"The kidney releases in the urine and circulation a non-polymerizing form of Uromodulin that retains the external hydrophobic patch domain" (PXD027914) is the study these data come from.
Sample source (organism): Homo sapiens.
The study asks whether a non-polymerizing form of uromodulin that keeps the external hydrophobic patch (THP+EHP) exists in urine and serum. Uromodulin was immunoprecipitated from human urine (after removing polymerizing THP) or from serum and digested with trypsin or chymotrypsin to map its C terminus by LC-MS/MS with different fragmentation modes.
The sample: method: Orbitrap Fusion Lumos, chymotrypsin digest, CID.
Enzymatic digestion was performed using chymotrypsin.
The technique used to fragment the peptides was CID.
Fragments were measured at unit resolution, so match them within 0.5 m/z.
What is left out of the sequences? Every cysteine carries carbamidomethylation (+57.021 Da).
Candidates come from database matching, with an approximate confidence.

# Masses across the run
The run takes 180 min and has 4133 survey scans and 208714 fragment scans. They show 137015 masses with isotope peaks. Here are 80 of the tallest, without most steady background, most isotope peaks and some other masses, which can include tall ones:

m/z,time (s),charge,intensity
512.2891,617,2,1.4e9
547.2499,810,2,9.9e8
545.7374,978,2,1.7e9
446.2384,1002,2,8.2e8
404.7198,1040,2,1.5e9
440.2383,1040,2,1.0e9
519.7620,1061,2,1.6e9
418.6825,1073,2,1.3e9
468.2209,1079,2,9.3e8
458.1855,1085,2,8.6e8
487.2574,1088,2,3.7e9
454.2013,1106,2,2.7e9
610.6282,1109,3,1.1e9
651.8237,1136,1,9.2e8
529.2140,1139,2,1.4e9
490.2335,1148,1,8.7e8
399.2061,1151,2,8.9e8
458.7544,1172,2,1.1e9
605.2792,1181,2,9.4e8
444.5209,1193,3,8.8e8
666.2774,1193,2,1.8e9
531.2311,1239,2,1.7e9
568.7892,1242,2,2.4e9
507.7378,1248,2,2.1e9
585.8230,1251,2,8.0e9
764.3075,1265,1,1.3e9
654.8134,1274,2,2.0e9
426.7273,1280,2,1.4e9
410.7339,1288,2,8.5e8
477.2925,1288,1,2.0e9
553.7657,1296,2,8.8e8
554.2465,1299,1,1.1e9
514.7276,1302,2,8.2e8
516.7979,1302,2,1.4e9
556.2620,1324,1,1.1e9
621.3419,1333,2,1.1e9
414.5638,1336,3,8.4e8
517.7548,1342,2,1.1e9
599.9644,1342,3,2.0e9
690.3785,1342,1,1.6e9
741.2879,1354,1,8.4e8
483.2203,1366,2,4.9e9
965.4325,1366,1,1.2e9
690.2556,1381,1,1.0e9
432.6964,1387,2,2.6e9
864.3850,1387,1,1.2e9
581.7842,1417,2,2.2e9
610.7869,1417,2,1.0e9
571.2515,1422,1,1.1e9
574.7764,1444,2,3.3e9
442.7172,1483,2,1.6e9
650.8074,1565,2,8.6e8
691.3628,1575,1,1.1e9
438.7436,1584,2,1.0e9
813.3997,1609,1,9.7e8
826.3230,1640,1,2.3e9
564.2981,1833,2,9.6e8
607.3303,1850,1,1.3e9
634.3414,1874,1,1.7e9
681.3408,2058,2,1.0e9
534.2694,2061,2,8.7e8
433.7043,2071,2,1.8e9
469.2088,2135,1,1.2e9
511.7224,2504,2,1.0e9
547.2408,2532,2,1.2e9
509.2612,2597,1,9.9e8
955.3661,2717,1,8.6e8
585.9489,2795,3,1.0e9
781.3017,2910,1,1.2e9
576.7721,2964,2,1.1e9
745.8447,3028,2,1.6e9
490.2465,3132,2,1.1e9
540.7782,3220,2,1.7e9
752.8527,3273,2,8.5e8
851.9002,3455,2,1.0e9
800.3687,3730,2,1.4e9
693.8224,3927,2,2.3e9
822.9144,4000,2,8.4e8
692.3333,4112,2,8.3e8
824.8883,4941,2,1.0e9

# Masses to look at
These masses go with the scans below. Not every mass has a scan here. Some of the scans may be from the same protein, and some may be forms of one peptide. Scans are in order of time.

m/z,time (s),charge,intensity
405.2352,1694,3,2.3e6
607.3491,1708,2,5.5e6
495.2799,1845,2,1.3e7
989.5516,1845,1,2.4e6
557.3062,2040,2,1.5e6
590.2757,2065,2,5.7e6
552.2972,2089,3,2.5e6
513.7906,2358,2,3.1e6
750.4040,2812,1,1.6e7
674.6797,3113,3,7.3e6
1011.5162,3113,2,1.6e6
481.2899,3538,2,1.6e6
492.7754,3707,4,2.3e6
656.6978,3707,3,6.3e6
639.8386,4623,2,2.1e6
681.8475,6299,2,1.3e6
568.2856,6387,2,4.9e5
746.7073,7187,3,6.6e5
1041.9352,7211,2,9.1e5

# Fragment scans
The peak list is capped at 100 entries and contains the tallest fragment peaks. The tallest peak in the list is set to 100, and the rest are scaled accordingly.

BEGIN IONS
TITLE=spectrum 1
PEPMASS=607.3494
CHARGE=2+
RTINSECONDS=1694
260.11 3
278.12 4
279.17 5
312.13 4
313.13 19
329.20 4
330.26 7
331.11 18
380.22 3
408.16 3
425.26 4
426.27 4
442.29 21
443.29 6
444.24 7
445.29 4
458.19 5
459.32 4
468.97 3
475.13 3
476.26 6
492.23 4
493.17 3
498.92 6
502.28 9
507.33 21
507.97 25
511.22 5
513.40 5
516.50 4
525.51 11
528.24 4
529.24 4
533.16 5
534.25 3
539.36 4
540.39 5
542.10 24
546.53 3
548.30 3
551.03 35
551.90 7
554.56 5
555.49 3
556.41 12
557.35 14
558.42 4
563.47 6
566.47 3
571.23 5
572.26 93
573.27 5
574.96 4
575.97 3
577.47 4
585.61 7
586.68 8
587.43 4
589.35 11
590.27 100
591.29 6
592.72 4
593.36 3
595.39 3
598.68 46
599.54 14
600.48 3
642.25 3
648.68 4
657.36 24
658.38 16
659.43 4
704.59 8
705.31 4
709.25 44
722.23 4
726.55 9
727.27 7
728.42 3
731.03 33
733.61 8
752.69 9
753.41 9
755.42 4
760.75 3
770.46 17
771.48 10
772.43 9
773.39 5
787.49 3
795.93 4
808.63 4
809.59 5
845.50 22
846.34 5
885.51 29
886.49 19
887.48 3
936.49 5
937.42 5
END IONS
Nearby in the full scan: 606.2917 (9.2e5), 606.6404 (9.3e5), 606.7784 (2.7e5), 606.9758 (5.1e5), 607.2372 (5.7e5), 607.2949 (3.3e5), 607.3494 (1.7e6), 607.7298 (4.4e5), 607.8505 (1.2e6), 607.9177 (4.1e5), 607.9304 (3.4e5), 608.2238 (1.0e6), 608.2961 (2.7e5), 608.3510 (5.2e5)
Marked peaks: 598.68 prec-H2O²⁺, 551.03 y10²⁺, 885.51 y8, 657.36 y6, 507.33 y9²⁺, 442.29 y4, 886.49 y8 M+1, 770.46 y7, 557.35 b5, 556.41 y5, 771.48 y7 M+1, 753.41 y7-NH3, 444.24 b4, 755.42 b7-NH3, 329.20 b3, 425.26 y4-NH3, 558.42 b5 M+1, 312.13 b3-NH3
Proposed sequence: ISKN[Deamidated]LTNPRGL, probable, 90% / ISKNLTN[Deamidated]PRGL, outside chance, 5%
These differ only in where the modification sits.

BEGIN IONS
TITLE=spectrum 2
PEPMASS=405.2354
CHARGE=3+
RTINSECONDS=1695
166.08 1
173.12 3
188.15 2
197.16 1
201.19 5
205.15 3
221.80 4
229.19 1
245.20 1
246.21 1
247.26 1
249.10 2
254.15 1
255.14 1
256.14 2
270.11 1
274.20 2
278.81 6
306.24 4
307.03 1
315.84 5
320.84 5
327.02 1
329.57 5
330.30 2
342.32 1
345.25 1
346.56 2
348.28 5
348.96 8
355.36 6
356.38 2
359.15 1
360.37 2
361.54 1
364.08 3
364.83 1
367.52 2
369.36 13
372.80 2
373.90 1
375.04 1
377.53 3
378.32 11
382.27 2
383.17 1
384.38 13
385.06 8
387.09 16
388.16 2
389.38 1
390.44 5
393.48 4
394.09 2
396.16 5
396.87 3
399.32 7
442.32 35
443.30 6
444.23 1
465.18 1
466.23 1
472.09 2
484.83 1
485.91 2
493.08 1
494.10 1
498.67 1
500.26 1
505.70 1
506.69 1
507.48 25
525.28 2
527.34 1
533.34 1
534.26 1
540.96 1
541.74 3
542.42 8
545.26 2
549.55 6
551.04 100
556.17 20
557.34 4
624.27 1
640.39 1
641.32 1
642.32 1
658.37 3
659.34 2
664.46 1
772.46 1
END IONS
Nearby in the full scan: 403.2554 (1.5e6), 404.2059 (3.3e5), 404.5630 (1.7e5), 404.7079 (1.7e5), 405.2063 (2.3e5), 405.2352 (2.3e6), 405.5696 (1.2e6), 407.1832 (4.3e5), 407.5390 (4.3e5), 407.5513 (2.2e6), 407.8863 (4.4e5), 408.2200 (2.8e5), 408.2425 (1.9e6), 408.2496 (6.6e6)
The same neutral mass as scan 1, in a different charge state and at about the same time. Shared peaks include that scan's y4, y9²⁺ and y10²⁺.
Marked peaks: 551.04 y10²⁺, 442.32 y4, 507.48 y9²⁺, 387.09 b7²⁺, 278.81 y5²⁺, 201.19 b2, 658.37 b6
Proposed sequence: ISKN[Deamidated]LTNPRGL, probable, 85% / ISKNLTN[Deamidated]PRGL, outside chance, 5%
These differ only in where the modification sits.

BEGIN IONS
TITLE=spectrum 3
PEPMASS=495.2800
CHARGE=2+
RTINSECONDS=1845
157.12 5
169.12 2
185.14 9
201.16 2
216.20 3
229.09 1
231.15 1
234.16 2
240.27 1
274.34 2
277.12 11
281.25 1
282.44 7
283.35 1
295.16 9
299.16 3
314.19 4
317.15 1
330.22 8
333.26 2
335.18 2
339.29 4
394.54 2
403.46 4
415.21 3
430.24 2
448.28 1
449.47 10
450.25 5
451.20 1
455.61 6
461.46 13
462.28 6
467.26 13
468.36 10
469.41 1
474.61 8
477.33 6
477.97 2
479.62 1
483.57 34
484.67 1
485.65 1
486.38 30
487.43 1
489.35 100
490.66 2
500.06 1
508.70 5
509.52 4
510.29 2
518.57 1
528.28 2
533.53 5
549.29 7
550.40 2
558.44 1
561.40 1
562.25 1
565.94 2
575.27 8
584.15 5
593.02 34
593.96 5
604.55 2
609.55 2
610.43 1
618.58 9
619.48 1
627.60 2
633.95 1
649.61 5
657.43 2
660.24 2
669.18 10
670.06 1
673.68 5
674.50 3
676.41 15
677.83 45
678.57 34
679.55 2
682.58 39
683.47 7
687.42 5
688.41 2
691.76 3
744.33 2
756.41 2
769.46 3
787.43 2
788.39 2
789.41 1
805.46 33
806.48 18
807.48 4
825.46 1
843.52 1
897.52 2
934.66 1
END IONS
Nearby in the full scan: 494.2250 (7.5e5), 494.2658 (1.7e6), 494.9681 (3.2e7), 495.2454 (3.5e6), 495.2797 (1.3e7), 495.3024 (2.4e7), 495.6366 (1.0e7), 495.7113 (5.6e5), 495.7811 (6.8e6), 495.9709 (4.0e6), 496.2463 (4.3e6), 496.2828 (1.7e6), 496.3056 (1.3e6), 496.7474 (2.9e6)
Marked peaks: 805.46 y7, 486.38 prec-H2O²⁺, 806.48 y7 M+1, 676.41 y6, 185.14 b2, 575.27 y5, 157.12 a2, 314.19 b3, 403.46 y7²⁺, 216.20 y2-H2O, 415.21 b4, 234.16 y2
Proposed sequence: ALETIEVSK, secure, 99%

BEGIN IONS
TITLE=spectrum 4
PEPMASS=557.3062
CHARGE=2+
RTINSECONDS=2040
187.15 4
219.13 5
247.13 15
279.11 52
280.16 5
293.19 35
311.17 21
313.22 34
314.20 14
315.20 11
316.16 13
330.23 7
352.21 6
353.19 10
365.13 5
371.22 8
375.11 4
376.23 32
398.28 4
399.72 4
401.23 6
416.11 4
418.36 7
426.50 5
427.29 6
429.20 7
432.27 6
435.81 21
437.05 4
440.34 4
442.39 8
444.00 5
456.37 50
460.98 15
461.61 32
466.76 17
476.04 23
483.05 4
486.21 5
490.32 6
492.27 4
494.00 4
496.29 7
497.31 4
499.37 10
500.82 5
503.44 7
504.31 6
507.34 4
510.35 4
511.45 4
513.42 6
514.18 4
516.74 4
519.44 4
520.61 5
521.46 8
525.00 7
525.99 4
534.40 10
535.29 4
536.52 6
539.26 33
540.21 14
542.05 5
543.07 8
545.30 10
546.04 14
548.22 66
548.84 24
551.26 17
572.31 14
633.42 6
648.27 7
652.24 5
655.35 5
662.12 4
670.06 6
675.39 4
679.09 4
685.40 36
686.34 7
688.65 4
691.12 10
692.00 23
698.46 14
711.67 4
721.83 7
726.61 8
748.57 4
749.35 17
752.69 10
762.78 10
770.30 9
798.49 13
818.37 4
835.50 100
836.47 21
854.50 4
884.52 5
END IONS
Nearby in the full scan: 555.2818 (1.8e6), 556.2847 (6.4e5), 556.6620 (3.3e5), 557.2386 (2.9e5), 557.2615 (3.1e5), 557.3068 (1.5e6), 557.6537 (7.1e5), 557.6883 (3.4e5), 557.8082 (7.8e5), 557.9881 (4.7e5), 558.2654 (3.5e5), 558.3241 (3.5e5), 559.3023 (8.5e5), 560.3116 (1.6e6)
Marked peaks: 835.50 b7, 548.22 prec-H2O²⁺, 279.11 y2, 456.37 y7²⁺, 685.40 y5, 836.47 b7 M+1, 466.76 b8²⁺, 698.46 b6, 572.31 y4, 316.16 b3, 798.49 y6, 686.34 y5 M+1, 429.20 b4, 416.11 y3
Proposed sequence: SDLIIRHPY, secure, 99%

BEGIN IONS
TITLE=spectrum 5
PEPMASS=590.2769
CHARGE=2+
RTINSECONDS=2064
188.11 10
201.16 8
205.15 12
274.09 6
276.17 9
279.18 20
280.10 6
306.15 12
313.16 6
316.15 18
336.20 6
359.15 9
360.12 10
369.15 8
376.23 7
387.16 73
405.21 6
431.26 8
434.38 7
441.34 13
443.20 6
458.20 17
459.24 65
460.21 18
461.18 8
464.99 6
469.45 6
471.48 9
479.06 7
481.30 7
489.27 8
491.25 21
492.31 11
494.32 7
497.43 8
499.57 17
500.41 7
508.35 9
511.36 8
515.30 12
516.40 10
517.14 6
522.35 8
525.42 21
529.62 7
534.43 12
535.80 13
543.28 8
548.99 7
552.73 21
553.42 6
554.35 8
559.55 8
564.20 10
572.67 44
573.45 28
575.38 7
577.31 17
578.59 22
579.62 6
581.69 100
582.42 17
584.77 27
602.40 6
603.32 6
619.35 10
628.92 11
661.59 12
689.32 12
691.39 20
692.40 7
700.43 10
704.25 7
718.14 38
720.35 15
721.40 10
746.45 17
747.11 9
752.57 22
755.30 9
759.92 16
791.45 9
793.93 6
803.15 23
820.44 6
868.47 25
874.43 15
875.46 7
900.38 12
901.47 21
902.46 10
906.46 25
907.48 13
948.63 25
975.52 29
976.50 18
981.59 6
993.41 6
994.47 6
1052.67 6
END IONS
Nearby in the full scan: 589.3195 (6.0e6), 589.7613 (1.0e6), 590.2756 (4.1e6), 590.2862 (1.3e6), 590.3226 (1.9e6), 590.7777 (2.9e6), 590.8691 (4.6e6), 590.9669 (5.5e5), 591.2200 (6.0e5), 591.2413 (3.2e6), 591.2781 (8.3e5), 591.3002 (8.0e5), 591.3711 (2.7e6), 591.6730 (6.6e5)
Marked peaks: 581.69 prec-H2O²⁺, 387.16 y7-H2O²⁺, 975.52 b9, 906.46 y8, 491.25 y4, 460.21 b4, 746.45 b7, 874.43 b8, 720.35 y6, 907.48 y8 M+1, 689.32 b6, 205.15 y1, 306.15 y2, 619.35 y5, 791.45 y7, 543.28 b5-H2O, 497.43 y9²⁺, 875.46 b8 M+1, 434.38 y3, 602.40 y5-NH3, 993.41 y9, 274.09 b2
Proposed sequence: WSDATQGKTW, secure, 99%

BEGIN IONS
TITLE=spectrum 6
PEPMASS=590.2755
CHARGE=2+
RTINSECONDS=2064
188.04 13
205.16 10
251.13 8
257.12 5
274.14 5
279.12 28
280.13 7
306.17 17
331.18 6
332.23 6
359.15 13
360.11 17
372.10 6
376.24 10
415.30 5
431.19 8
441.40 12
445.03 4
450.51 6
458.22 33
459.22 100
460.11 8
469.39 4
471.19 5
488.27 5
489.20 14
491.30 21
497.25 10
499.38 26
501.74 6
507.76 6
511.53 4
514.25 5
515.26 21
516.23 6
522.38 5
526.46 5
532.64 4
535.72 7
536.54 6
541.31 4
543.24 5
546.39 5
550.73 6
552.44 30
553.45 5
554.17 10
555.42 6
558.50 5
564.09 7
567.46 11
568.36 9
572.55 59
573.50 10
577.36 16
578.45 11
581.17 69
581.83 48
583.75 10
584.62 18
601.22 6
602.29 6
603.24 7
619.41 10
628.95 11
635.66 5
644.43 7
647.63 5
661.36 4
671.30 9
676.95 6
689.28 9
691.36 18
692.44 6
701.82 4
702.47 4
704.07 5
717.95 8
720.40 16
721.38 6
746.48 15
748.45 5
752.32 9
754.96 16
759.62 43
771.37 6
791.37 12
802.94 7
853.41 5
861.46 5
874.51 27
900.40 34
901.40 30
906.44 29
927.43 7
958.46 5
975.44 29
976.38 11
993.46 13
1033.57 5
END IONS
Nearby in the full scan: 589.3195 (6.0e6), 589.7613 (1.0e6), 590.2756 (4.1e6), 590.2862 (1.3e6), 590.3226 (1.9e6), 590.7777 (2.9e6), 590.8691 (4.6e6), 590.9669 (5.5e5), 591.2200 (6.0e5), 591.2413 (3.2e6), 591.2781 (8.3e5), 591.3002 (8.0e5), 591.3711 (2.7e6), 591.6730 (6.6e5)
The same precursor as scan 5 and at about the same time. The peaks in common include scan 5's y2, y4, y5, y6, y7, y8, y9 and y9²⁺.
Marked peaks: 581.17 prec-H2O²⁺, 906.44 y8, 975.44 b9, 874.51 b8, 491.30 y4, 306.17 y2, 720.40 y6, 746.48 b7, 993.46 y9, 791.37 y7, 976.38 b9 M+1, 619.41 y5, 497.25 y9²⁺, 205.16 y1, 689.28 b6, 671.30 b6-H2O, 602.29 y5-NH3, 721.38 y6 M+1, 543.24 b5-H2O, 958.46 b9-NH3, 274.14 b2, 702.47 y6-H2O, 661.36 a6
Proposed sequence: WSDATQGKTW, secure, 99%

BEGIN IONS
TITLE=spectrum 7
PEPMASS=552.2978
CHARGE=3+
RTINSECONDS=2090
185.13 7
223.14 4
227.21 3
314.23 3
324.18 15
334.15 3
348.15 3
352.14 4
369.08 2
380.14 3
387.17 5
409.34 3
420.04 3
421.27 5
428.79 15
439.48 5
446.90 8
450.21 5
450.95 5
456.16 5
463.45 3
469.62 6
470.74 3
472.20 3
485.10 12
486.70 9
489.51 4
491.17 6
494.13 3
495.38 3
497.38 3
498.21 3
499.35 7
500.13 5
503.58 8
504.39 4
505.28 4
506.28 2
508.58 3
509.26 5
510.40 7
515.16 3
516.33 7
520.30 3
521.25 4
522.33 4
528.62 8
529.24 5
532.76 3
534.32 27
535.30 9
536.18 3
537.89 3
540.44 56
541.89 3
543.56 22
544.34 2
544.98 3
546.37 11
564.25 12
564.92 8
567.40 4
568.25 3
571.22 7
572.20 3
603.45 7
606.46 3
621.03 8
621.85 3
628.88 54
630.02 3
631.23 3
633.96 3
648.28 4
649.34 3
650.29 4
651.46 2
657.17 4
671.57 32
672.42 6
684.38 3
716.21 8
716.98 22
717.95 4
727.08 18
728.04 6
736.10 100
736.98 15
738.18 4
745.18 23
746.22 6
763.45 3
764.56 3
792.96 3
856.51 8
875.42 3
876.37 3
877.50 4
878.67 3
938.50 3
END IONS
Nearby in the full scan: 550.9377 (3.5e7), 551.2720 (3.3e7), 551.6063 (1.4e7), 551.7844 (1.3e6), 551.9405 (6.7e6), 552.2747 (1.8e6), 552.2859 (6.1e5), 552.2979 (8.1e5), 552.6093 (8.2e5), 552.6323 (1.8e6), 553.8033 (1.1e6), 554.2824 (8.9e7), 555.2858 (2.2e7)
Relative to scan 3, the neutral mass is about 665.33 Da heavier. Recurring here: that scan's b2 and b3. Shifted by that mass, divided by the ion's charge: scan 3's y7²⁺ to 736.10 (y13²⁺ here).
Marked peaks: 736.10 y13²⁺, 628.88 b12²⁺, 671.57 y12²⁺, 727.08 y13-H2O²⁺, 564.25 y10²⁺, 546.37 prec-H2O³⁺, 486.70 b9²⁺, 621.03 y11²⁺, 571.22 y5, 185.13 b2, 456.16 y4, 314.23 b3, 572.20 y5 M+1, 684.38 y6
Proposed sequence: ALETIEVSKIDGSHR, secure, 99%

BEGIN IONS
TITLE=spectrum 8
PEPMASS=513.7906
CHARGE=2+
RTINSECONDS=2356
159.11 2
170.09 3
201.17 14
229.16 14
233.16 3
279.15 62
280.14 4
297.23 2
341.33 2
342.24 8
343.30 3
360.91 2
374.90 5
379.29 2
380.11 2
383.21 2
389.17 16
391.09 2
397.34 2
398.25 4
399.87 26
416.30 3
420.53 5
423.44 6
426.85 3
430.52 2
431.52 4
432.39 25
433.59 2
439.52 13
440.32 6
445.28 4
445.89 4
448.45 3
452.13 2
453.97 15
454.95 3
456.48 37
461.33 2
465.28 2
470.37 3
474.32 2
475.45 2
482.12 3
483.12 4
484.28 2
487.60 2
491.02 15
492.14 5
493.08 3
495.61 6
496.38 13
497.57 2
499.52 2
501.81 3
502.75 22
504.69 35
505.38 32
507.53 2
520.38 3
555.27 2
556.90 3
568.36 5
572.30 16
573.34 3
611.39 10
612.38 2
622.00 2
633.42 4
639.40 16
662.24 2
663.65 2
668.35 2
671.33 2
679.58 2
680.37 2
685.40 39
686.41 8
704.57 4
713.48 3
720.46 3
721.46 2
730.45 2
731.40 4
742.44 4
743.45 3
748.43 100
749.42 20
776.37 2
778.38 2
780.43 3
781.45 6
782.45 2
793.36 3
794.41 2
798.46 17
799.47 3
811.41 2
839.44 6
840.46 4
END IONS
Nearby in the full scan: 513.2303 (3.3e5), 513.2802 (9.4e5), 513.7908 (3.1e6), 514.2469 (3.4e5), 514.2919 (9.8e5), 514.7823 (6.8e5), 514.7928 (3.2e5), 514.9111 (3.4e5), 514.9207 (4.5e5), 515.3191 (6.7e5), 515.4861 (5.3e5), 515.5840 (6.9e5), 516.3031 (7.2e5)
Relative to scan 4, this peptide measures about 87.03 Da lighter. The peaks in common include that scan's y2, y3, y4, y5, y6 and y7²⁺. Shifted by that mass: scan 4's b3 to 229.16 (b2 here), b4 to 342.24 (b3 here), b6 to 611.39 (b5 here), b7 to 748.43 (b6 here).
Marked peaks: 748.43 b6, 279.15 y2, 685.40 y5, 456.48 y7²⁺, 504.69 prec-H2O²⁺, 399.87 y6²⁺, 749.42 b6 M+1, 798.46 y6, 572.30 y4, 229.16 b2, 201.17 a2, 611.39 b5, 686.41 y5 M+1, 342.24 b3, 781.45 y6-NH3, 731.40 b6-NH3, 799.47 y6 M+1, 416.30 y3, 573.34 y4 M+1, 782.45 y6-NH3 M+1, 612.38 b5 M+1, 668.35 y5-NH3
Proposed sequence: DLIIRHPY, secure, 99%

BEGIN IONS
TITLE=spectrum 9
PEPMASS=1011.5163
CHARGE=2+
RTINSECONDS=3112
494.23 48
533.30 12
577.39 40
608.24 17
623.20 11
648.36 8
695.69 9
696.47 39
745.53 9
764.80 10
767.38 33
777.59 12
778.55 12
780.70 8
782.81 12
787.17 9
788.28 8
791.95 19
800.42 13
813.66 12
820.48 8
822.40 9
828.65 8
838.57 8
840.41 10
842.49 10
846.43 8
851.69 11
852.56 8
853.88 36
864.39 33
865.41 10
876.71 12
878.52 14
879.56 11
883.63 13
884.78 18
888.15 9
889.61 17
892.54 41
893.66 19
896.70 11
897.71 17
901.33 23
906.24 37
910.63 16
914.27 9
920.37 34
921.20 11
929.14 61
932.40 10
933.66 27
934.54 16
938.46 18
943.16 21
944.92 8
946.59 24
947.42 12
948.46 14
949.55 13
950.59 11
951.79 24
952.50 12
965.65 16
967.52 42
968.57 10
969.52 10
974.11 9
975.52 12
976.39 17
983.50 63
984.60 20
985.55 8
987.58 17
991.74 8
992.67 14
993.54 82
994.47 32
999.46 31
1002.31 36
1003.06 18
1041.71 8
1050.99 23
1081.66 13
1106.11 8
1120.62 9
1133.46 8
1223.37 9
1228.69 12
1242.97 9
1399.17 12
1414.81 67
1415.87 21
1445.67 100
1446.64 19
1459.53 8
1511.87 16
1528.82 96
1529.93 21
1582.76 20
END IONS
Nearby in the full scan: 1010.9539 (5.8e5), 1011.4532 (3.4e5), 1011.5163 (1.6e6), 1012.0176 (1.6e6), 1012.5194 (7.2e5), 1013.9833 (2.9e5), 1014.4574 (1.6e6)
Marked peaks: 1445.67 y13, 1528.82 b15, 1414.81 b14, 983.50 y18²⁺, 929.14 b18²⁺, 494.23 y4, 577.39 b6, 1002.31 prec-H2O²⁺, 1415.87 b14 M+1, 1529.93 b15 M+1, 1582.76 y14, 791.95 y14²⁺, 1446.64 y13 M+1, 889.61 b9, 608.24 y5, 1228.69 b12, 1133.46 y10
Proposed sequence: GIVAVHPSKQPNSVNPCAF, secure, 99%

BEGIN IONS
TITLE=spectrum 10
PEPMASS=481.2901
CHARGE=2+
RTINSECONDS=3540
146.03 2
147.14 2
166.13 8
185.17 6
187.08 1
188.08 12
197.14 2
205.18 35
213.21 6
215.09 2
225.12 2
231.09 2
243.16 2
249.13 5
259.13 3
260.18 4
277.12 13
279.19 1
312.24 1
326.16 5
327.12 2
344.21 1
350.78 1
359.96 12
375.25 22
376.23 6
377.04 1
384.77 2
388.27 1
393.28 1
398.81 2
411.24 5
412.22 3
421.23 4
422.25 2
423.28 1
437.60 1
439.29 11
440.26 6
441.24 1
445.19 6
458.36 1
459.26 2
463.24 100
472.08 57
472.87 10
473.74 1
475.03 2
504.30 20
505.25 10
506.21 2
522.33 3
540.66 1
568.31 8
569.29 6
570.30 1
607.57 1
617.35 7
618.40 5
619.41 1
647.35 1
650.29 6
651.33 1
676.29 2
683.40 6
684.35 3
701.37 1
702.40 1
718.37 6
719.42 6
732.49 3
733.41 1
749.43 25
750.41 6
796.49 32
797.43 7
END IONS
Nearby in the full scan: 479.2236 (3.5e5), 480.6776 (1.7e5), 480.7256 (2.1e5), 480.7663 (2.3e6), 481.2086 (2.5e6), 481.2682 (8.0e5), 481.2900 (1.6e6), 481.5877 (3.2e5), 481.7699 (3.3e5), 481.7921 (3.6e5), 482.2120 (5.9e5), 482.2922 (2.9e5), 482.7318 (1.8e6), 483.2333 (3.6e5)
Marked peaks: 472.08 prec-H2O²⁺, 796.49 b7, 749.43 y6, 375.25 y6²⁺, 504.30 y4-H2O, 166.13 y1, 797.43 b7 M+1, 213.21 b2, 683.40 b6, 750.41 y6 M+1, 185.17 a2, 440.26 b4, 650.29 y5, 684.35 b6 M+1, 732.49 y6-NH3, 522.33 y4, 651.33 y5 M+1, 733.41 y6-NH3 M+1, 441.24 b4 M+1
Proposed sequence: VIVQDKIF, secure, 98%

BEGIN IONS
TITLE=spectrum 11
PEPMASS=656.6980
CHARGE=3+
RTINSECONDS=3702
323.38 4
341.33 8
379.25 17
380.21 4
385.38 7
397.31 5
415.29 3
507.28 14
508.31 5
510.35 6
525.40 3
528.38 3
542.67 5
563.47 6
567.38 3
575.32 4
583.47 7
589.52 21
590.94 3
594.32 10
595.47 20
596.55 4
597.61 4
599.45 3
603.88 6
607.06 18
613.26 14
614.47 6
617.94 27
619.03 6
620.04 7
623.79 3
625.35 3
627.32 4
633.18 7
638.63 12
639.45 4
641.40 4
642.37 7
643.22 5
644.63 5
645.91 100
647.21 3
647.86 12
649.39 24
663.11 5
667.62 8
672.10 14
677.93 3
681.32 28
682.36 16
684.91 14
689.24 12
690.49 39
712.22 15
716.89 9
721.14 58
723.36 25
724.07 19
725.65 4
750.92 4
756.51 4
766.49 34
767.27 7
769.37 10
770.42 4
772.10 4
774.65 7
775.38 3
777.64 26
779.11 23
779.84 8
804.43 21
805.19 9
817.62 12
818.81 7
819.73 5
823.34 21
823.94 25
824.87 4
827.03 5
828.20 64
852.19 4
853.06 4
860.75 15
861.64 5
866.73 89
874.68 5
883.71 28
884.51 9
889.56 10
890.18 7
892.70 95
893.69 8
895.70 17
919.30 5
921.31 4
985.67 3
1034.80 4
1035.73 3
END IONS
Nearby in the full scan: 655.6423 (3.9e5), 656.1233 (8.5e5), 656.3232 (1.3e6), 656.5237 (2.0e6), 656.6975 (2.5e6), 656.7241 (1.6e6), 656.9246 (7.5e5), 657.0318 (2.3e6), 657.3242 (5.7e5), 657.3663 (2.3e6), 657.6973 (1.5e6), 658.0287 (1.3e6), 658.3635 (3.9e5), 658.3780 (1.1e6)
Compared with scan 7, the neutral mass is about 313.20 Da heavier. Moved by the same mass, divided by the ion's charge: that scan's y4 to 769.37 (y7 here), y10²⁺ to 721.14 (y13²⁺ here), y11²⁺ to 777.64 (y14²⁺ here), y12²⁺ to 828.20 (y15²⁺ here), y13²⁺ to 892.70 (y16²⁺ here).
Marked peaks: 892.70 y16²⁺, 828.20 y15²⁺, 721.14 y13²⁺, 777.64 y14²⁺, 595.47 y16³⁺, 607.06 y11²⁺, 712.22 y6 or y13-H2O²⁺, 613.26 b17³⁺, 769.37 y7, 770.42 y7 M+1, 756.51 b7, 415.29 b4, 625.35 y5, 528.38 b5
Proposed sequence: ALETIEVSKIDGSHRTVL, secure, 99%

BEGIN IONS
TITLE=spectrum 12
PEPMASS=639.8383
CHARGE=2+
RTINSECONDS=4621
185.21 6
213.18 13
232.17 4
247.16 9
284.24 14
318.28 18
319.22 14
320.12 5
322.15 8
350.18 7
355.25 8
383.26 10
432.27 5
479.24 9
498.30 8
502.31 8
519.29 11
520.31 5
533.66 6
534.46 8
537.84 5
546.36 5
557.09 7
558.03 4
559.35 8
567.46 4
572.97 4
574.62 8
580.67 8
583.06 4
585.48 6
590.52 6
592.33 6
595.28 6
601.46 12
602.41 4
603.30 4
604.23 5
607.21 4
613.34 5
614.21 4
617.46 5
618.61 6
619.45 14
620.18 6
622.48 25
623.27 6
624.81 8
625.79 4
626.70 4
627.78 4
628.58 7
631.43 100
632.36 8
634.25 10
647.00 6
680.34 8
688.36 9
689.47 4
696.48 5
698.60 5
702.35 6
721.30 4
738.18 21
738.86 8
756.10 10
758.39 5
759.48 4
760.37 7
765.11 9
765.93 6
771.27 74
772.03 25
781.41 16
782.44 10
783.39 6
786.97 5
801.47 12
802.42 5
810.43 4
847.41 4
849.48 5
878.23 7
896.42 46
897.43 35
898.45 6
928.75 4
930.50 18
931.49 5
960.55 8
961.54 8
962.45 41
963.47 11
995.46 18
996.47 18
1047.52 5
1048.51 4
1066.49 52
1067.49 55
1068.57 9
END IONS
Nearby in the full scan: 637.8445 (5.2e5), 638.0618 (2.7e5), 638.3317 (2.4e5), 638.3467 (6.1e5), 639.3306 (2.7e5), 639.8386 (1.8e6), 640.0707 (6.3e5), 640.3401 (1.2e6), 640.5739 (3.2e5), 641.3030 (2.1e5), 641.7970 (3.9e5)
Marked peaks: 1066.49 y10, 896.42 y8, 995.46 y9, 781.41 y7, 284.24 b3, 319.22 y3, 213.18 b2, 519.29 y5, 634.25 y6, 782.44 y7 M+1, 383.26 b4, 960.55 b9, 355.25 a4, 498.30 b5, 502.31 y5-NH3, 760.37 b7, 185.21 a2, 1047.52 b10, 520.31 y5 M+1, 432.27 y4, 232.17 y2, 847.41 b8
Proposed sequence: IVAVDFDSISGR, secure, 99%

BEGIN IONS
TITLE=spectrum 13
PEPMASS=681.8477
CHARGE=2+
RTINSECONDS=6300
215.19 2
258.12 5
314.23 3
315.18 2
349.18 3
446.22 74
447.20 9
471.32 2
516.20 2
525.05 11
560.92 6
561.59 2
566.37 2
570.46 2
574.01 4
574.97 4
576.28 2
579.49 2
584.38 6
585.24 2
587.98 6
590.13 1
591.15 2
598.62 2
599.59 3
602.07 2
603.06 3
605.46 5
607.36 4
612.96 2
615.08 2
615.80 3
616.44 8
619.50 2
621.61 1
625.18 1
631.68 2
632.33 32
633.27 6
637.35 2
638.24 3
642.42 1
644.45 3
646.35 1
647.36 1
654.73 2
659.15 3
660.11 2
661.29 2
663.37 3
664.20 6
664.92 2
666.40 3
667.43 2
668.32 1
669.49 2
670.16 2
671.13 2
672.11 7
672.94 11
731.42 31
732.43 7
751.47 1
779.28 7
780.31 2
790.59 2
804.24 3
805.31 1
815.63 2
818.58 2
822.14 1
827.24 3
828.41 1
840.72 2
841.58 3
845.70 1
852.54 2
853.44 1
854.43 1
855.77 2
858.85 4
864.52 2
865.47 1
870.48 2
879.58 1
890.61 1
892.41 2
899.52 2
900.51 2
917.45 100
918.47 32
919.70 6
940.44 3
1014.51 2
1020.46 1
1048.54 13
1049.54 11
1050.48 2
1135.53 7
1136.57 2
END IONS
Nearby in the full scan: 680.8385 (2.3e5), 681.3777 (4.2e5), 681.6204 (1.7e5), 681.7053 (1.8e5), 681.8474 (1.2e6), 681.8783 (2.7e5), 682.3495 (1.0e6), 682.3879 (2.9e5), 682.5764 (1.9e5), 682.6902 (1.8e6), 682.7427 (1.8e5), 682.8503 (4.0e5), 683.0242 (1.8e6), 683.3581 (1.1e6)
Marked peaks: 917.45 b7, 446.22 y4, 918.47 b7 M+1, 632.33 y5, 731.42 b6, 672.94 prec-H2O²⁺, 447.20 y4 M+1, 1135.53 y9, 732.43 b6 M+1, 779.28 y6, 633.27 y5 M+1, 584.38 b5, 349.18 y3, 892.41 y7, 1136.57 y9 M+1, 471.32 b4, 780.31 y6 M+1, 585.24 b5 M+1
Proposed sequence: VQDKIFWPCGL, secure, 99%

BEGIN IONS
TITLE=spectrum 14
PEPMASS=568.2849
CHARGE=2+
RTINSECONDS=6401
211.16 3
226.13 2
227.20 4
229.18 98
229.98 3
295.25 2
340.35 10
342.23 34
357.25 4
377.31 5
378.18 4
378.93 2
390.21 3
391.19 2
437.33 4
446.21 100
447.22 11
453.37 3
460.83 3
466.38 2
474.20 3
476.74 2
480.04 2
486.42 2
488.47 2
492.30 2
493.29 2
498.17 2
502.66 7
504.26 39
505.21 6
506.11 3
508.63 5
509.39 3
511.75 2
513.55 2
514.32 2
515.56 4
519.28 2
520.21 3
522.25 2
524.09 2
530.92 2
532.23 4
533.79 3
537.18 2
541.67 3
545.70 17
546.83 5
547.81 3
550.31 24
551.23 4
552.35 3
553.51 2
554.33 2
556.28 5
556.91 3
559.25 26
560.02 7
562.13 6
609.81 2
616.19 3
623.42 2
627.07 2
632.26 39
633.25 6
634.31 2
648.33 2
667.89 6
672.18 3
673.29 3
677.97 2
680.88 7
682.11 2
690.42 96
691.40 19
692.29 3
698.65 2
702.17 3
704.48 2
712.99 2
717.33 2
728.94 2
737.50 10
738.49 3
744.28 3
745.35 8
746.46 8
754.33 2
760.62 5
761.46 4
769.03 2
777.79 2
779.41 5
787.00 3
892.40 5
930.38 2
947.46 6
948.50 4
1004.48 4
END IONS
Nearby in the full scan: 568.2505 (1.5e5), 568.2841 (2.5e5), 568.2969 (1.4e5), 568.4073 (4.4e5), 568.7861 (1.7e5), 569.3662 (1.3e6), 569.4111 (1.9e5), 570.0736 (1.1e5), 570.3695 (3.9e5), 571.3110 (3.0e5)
Relative to scan 13, this peptide measures about 227.13 Da lighter. Recurring here: that scan's y4, y5, y6 and y7. Shifted by that mass: that scan's b5 to 357.25 (b3 here), b6 to 504.26 (b4 here), b7 to 690.42 (b5 here).
Marked peaks: 446.21 y4, 690.42 b5, 632.26 y5, 504.26 b4, 559.25 prec-H2O²⁺, 691.40 b5 M+1, 447.22 y4 M+1, 340.35 b3-NH3, 633.25 y5 M+1, 505.21 b4 M+1, 947.46 b7, 779.41 y6, 892.40 y7, 227.20 b2-NH3, 357.25 b3, 948.50 b7 M+1, 1004.48 b8, 673.29 b5-NH3, 226.13 b2-H2O, 930.38 b7-NH3
Proposed sequence: DKIFWPCGL, secure, 99%

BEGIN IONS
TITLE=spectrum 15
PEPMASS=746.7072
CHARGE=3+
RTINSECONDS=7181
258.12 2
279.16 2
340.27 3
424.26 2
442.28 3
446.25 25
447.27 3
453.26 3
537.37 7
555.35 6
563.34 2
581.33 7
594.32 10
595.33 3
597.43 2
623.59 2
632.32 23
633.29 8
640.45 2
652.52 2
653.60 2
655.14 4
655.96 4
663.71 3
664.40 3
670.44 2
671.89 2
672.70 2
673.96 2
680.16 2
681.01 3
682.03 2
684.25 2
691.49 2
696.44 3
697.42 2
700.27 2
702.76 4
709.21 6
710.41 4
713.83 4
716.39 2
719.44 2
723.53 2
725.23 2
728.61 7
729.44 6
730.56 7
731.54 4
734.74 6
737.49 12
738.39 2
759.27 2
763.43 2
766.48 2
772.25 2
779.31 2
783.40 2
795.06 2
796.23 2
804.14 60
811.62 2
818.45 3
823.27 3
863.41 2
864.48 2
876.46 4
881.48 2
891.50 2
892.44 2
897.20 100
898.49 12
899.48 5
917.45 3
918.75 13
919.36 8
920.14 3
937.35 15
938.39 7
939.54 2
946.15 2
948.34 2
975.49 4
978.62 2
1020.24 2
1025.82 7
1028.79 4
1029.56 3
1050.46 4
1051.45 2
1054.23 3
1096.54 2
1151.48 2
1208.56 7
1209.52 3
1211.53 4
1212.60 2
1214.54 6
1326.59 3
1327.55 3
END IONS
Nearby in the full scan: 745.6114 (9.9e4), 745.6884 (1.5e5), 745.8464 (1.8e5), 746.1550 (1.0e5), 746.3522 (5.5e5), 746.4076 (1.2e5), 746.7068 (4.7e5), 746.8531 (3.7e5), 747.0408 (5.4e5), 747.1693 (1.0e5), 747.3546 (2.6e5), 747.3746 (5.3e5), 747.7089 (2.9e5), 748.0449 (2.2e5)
Marked peaks: 897.20 b15²⁺, 804.14 b14²⁺, 446.25 y4, 632.32 y5, 937.35 b16-NH3²⁺, 633.29 y5 M+1, 876.46 b8, 975.49 b9, 447.27 y4 M+1, 664.40 b6
Proposed sequence: DGSM[Oxidation]RTVIVQDKIFWPCGL, secure, 99%

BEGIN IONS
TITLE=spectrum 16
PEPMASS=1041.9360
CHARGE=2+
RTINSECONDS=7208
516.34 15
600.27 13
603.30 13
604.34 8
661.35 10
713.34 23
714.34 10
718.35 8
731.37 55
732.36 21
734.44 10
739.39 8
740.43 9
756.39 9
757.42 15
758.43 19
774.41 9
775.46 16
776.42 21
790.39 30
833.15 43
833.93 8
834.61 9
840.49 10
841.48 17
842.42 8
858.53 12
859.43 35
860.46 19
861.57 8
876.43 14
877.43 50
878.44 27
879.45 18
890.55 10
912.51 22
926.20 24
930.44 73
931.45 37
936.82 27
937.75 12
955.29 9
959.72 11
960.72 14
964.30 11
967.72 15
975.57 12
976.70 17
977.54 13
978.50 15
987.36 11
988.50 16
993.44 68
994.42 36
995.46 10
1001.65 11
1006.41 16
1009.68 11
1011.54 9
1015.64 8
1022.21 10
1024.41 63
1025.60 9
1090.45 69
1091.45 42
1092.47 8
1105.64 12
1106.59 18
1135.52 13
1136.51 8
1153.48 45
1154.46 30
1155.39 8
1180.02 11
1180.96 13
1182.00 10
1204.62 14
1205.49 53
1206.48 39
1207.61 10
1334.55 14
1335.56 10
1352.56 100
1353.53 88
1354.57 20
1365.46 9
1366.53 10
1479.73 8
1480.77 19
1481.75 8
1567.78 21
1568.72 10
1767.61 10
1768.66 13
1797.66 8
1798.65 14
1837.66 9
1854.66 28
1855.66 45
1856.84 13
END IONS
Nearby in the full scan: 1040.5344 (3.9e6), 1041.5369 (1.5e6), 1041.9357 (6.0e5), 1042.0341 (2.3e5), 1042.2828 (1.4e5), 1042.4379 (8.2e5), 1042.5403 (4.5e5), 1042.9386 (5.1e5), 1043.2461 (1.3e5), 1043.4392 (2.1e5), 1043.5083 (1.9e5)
Marked peaks: 1352.56 y12, 1353.53 y12 M+1, 930.44 y9, 1090.45 y10, 993.44 b9, 731.37 b7, 1205.49 y11, 1153.48 b10, 1091.45 y10 M+1, 1206.48 y11 M+1, 931.45 y9 M+1, 994.42 b9 M+1, 1154.46 b10 M+1, 1854.66 b17, 878.44 b8, 713.34 b7-H2O, 732.36 b7 M+1, 879.45 b8 M+1, 1334.55 y12-H2O, 1768.66 b16 M+1, 600.27 b6-H2O, 1135.52 b10-H2O, 714.34 b7-H2O M+1, 1767.61 b16, 661.35 y6, 1837.66 b17-NH3, 1365.46 b12, 718.35 y7, 1797.66 y16
Proposed sequence: SVVCDGIFDCPN[Deamidated]GTDESPL, secure, 98%

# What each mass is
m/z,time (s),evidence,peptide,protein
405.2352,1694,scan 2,ISKN[Deamidated]LTNPRGL (site uncertain),LRP2
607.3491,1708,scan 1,ISKN[Deamidated]LTNPRGL (site uncertain),LRP2
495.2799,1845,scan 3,ALETIEVSK,LRP2
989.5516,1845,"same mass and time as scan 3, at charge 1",ALETIEVSK,LRP2
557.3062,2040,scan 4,SDLIIRHPY,LRP2
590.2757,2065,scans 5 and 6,WSDATQGKTW,LRP2
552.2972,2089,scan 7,ALETIEVSKIDGSHR,LRP2
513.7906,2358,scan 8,DLIIRHPY,LRP2
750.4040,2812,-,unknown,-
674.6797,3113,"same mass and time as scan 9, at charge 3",GIVAVHPSKQPNSVNPCAF,LRP2
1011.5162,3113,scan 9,GIVAVHPSKQPNSVNPCAF,LRP2
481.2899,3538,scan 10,VIVQDKIF,LRP2
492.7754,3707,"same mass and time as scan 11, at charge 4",ALETIEVSKIDGSHRTVL,LRP2
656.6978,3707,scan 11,ALETIEVSKIDGSHRTVL,LRP2
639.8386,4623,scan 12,IVAVDFDSISGR,LRP2
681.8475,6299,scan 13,VQDKIFWPCGL,LRP2
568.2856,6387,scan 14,DKIFWPCGL,LRP2
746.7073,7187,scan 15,DGSM[Oxidation]RTVIVQDKIFWPCGL,LRP2
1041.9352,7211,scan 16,SVVCDGIFDCPN[Deamidated]GTDESPL,LRP2

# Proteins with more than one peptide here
- Scans 1, 2, 3, 4, 5, 6, 7, 8, 9, 10, 11, 12, 13, 14, 15 and 16: 14 peptides of Low-density lipoprotein receptor-related protein 2 (LRP2, P98164). These scans cover residues 1329-1347, 1468-1479, 1482-1491, 1529-1557, 1585-1603, 1638-1646 and 1688-1706 of its 4655 residues.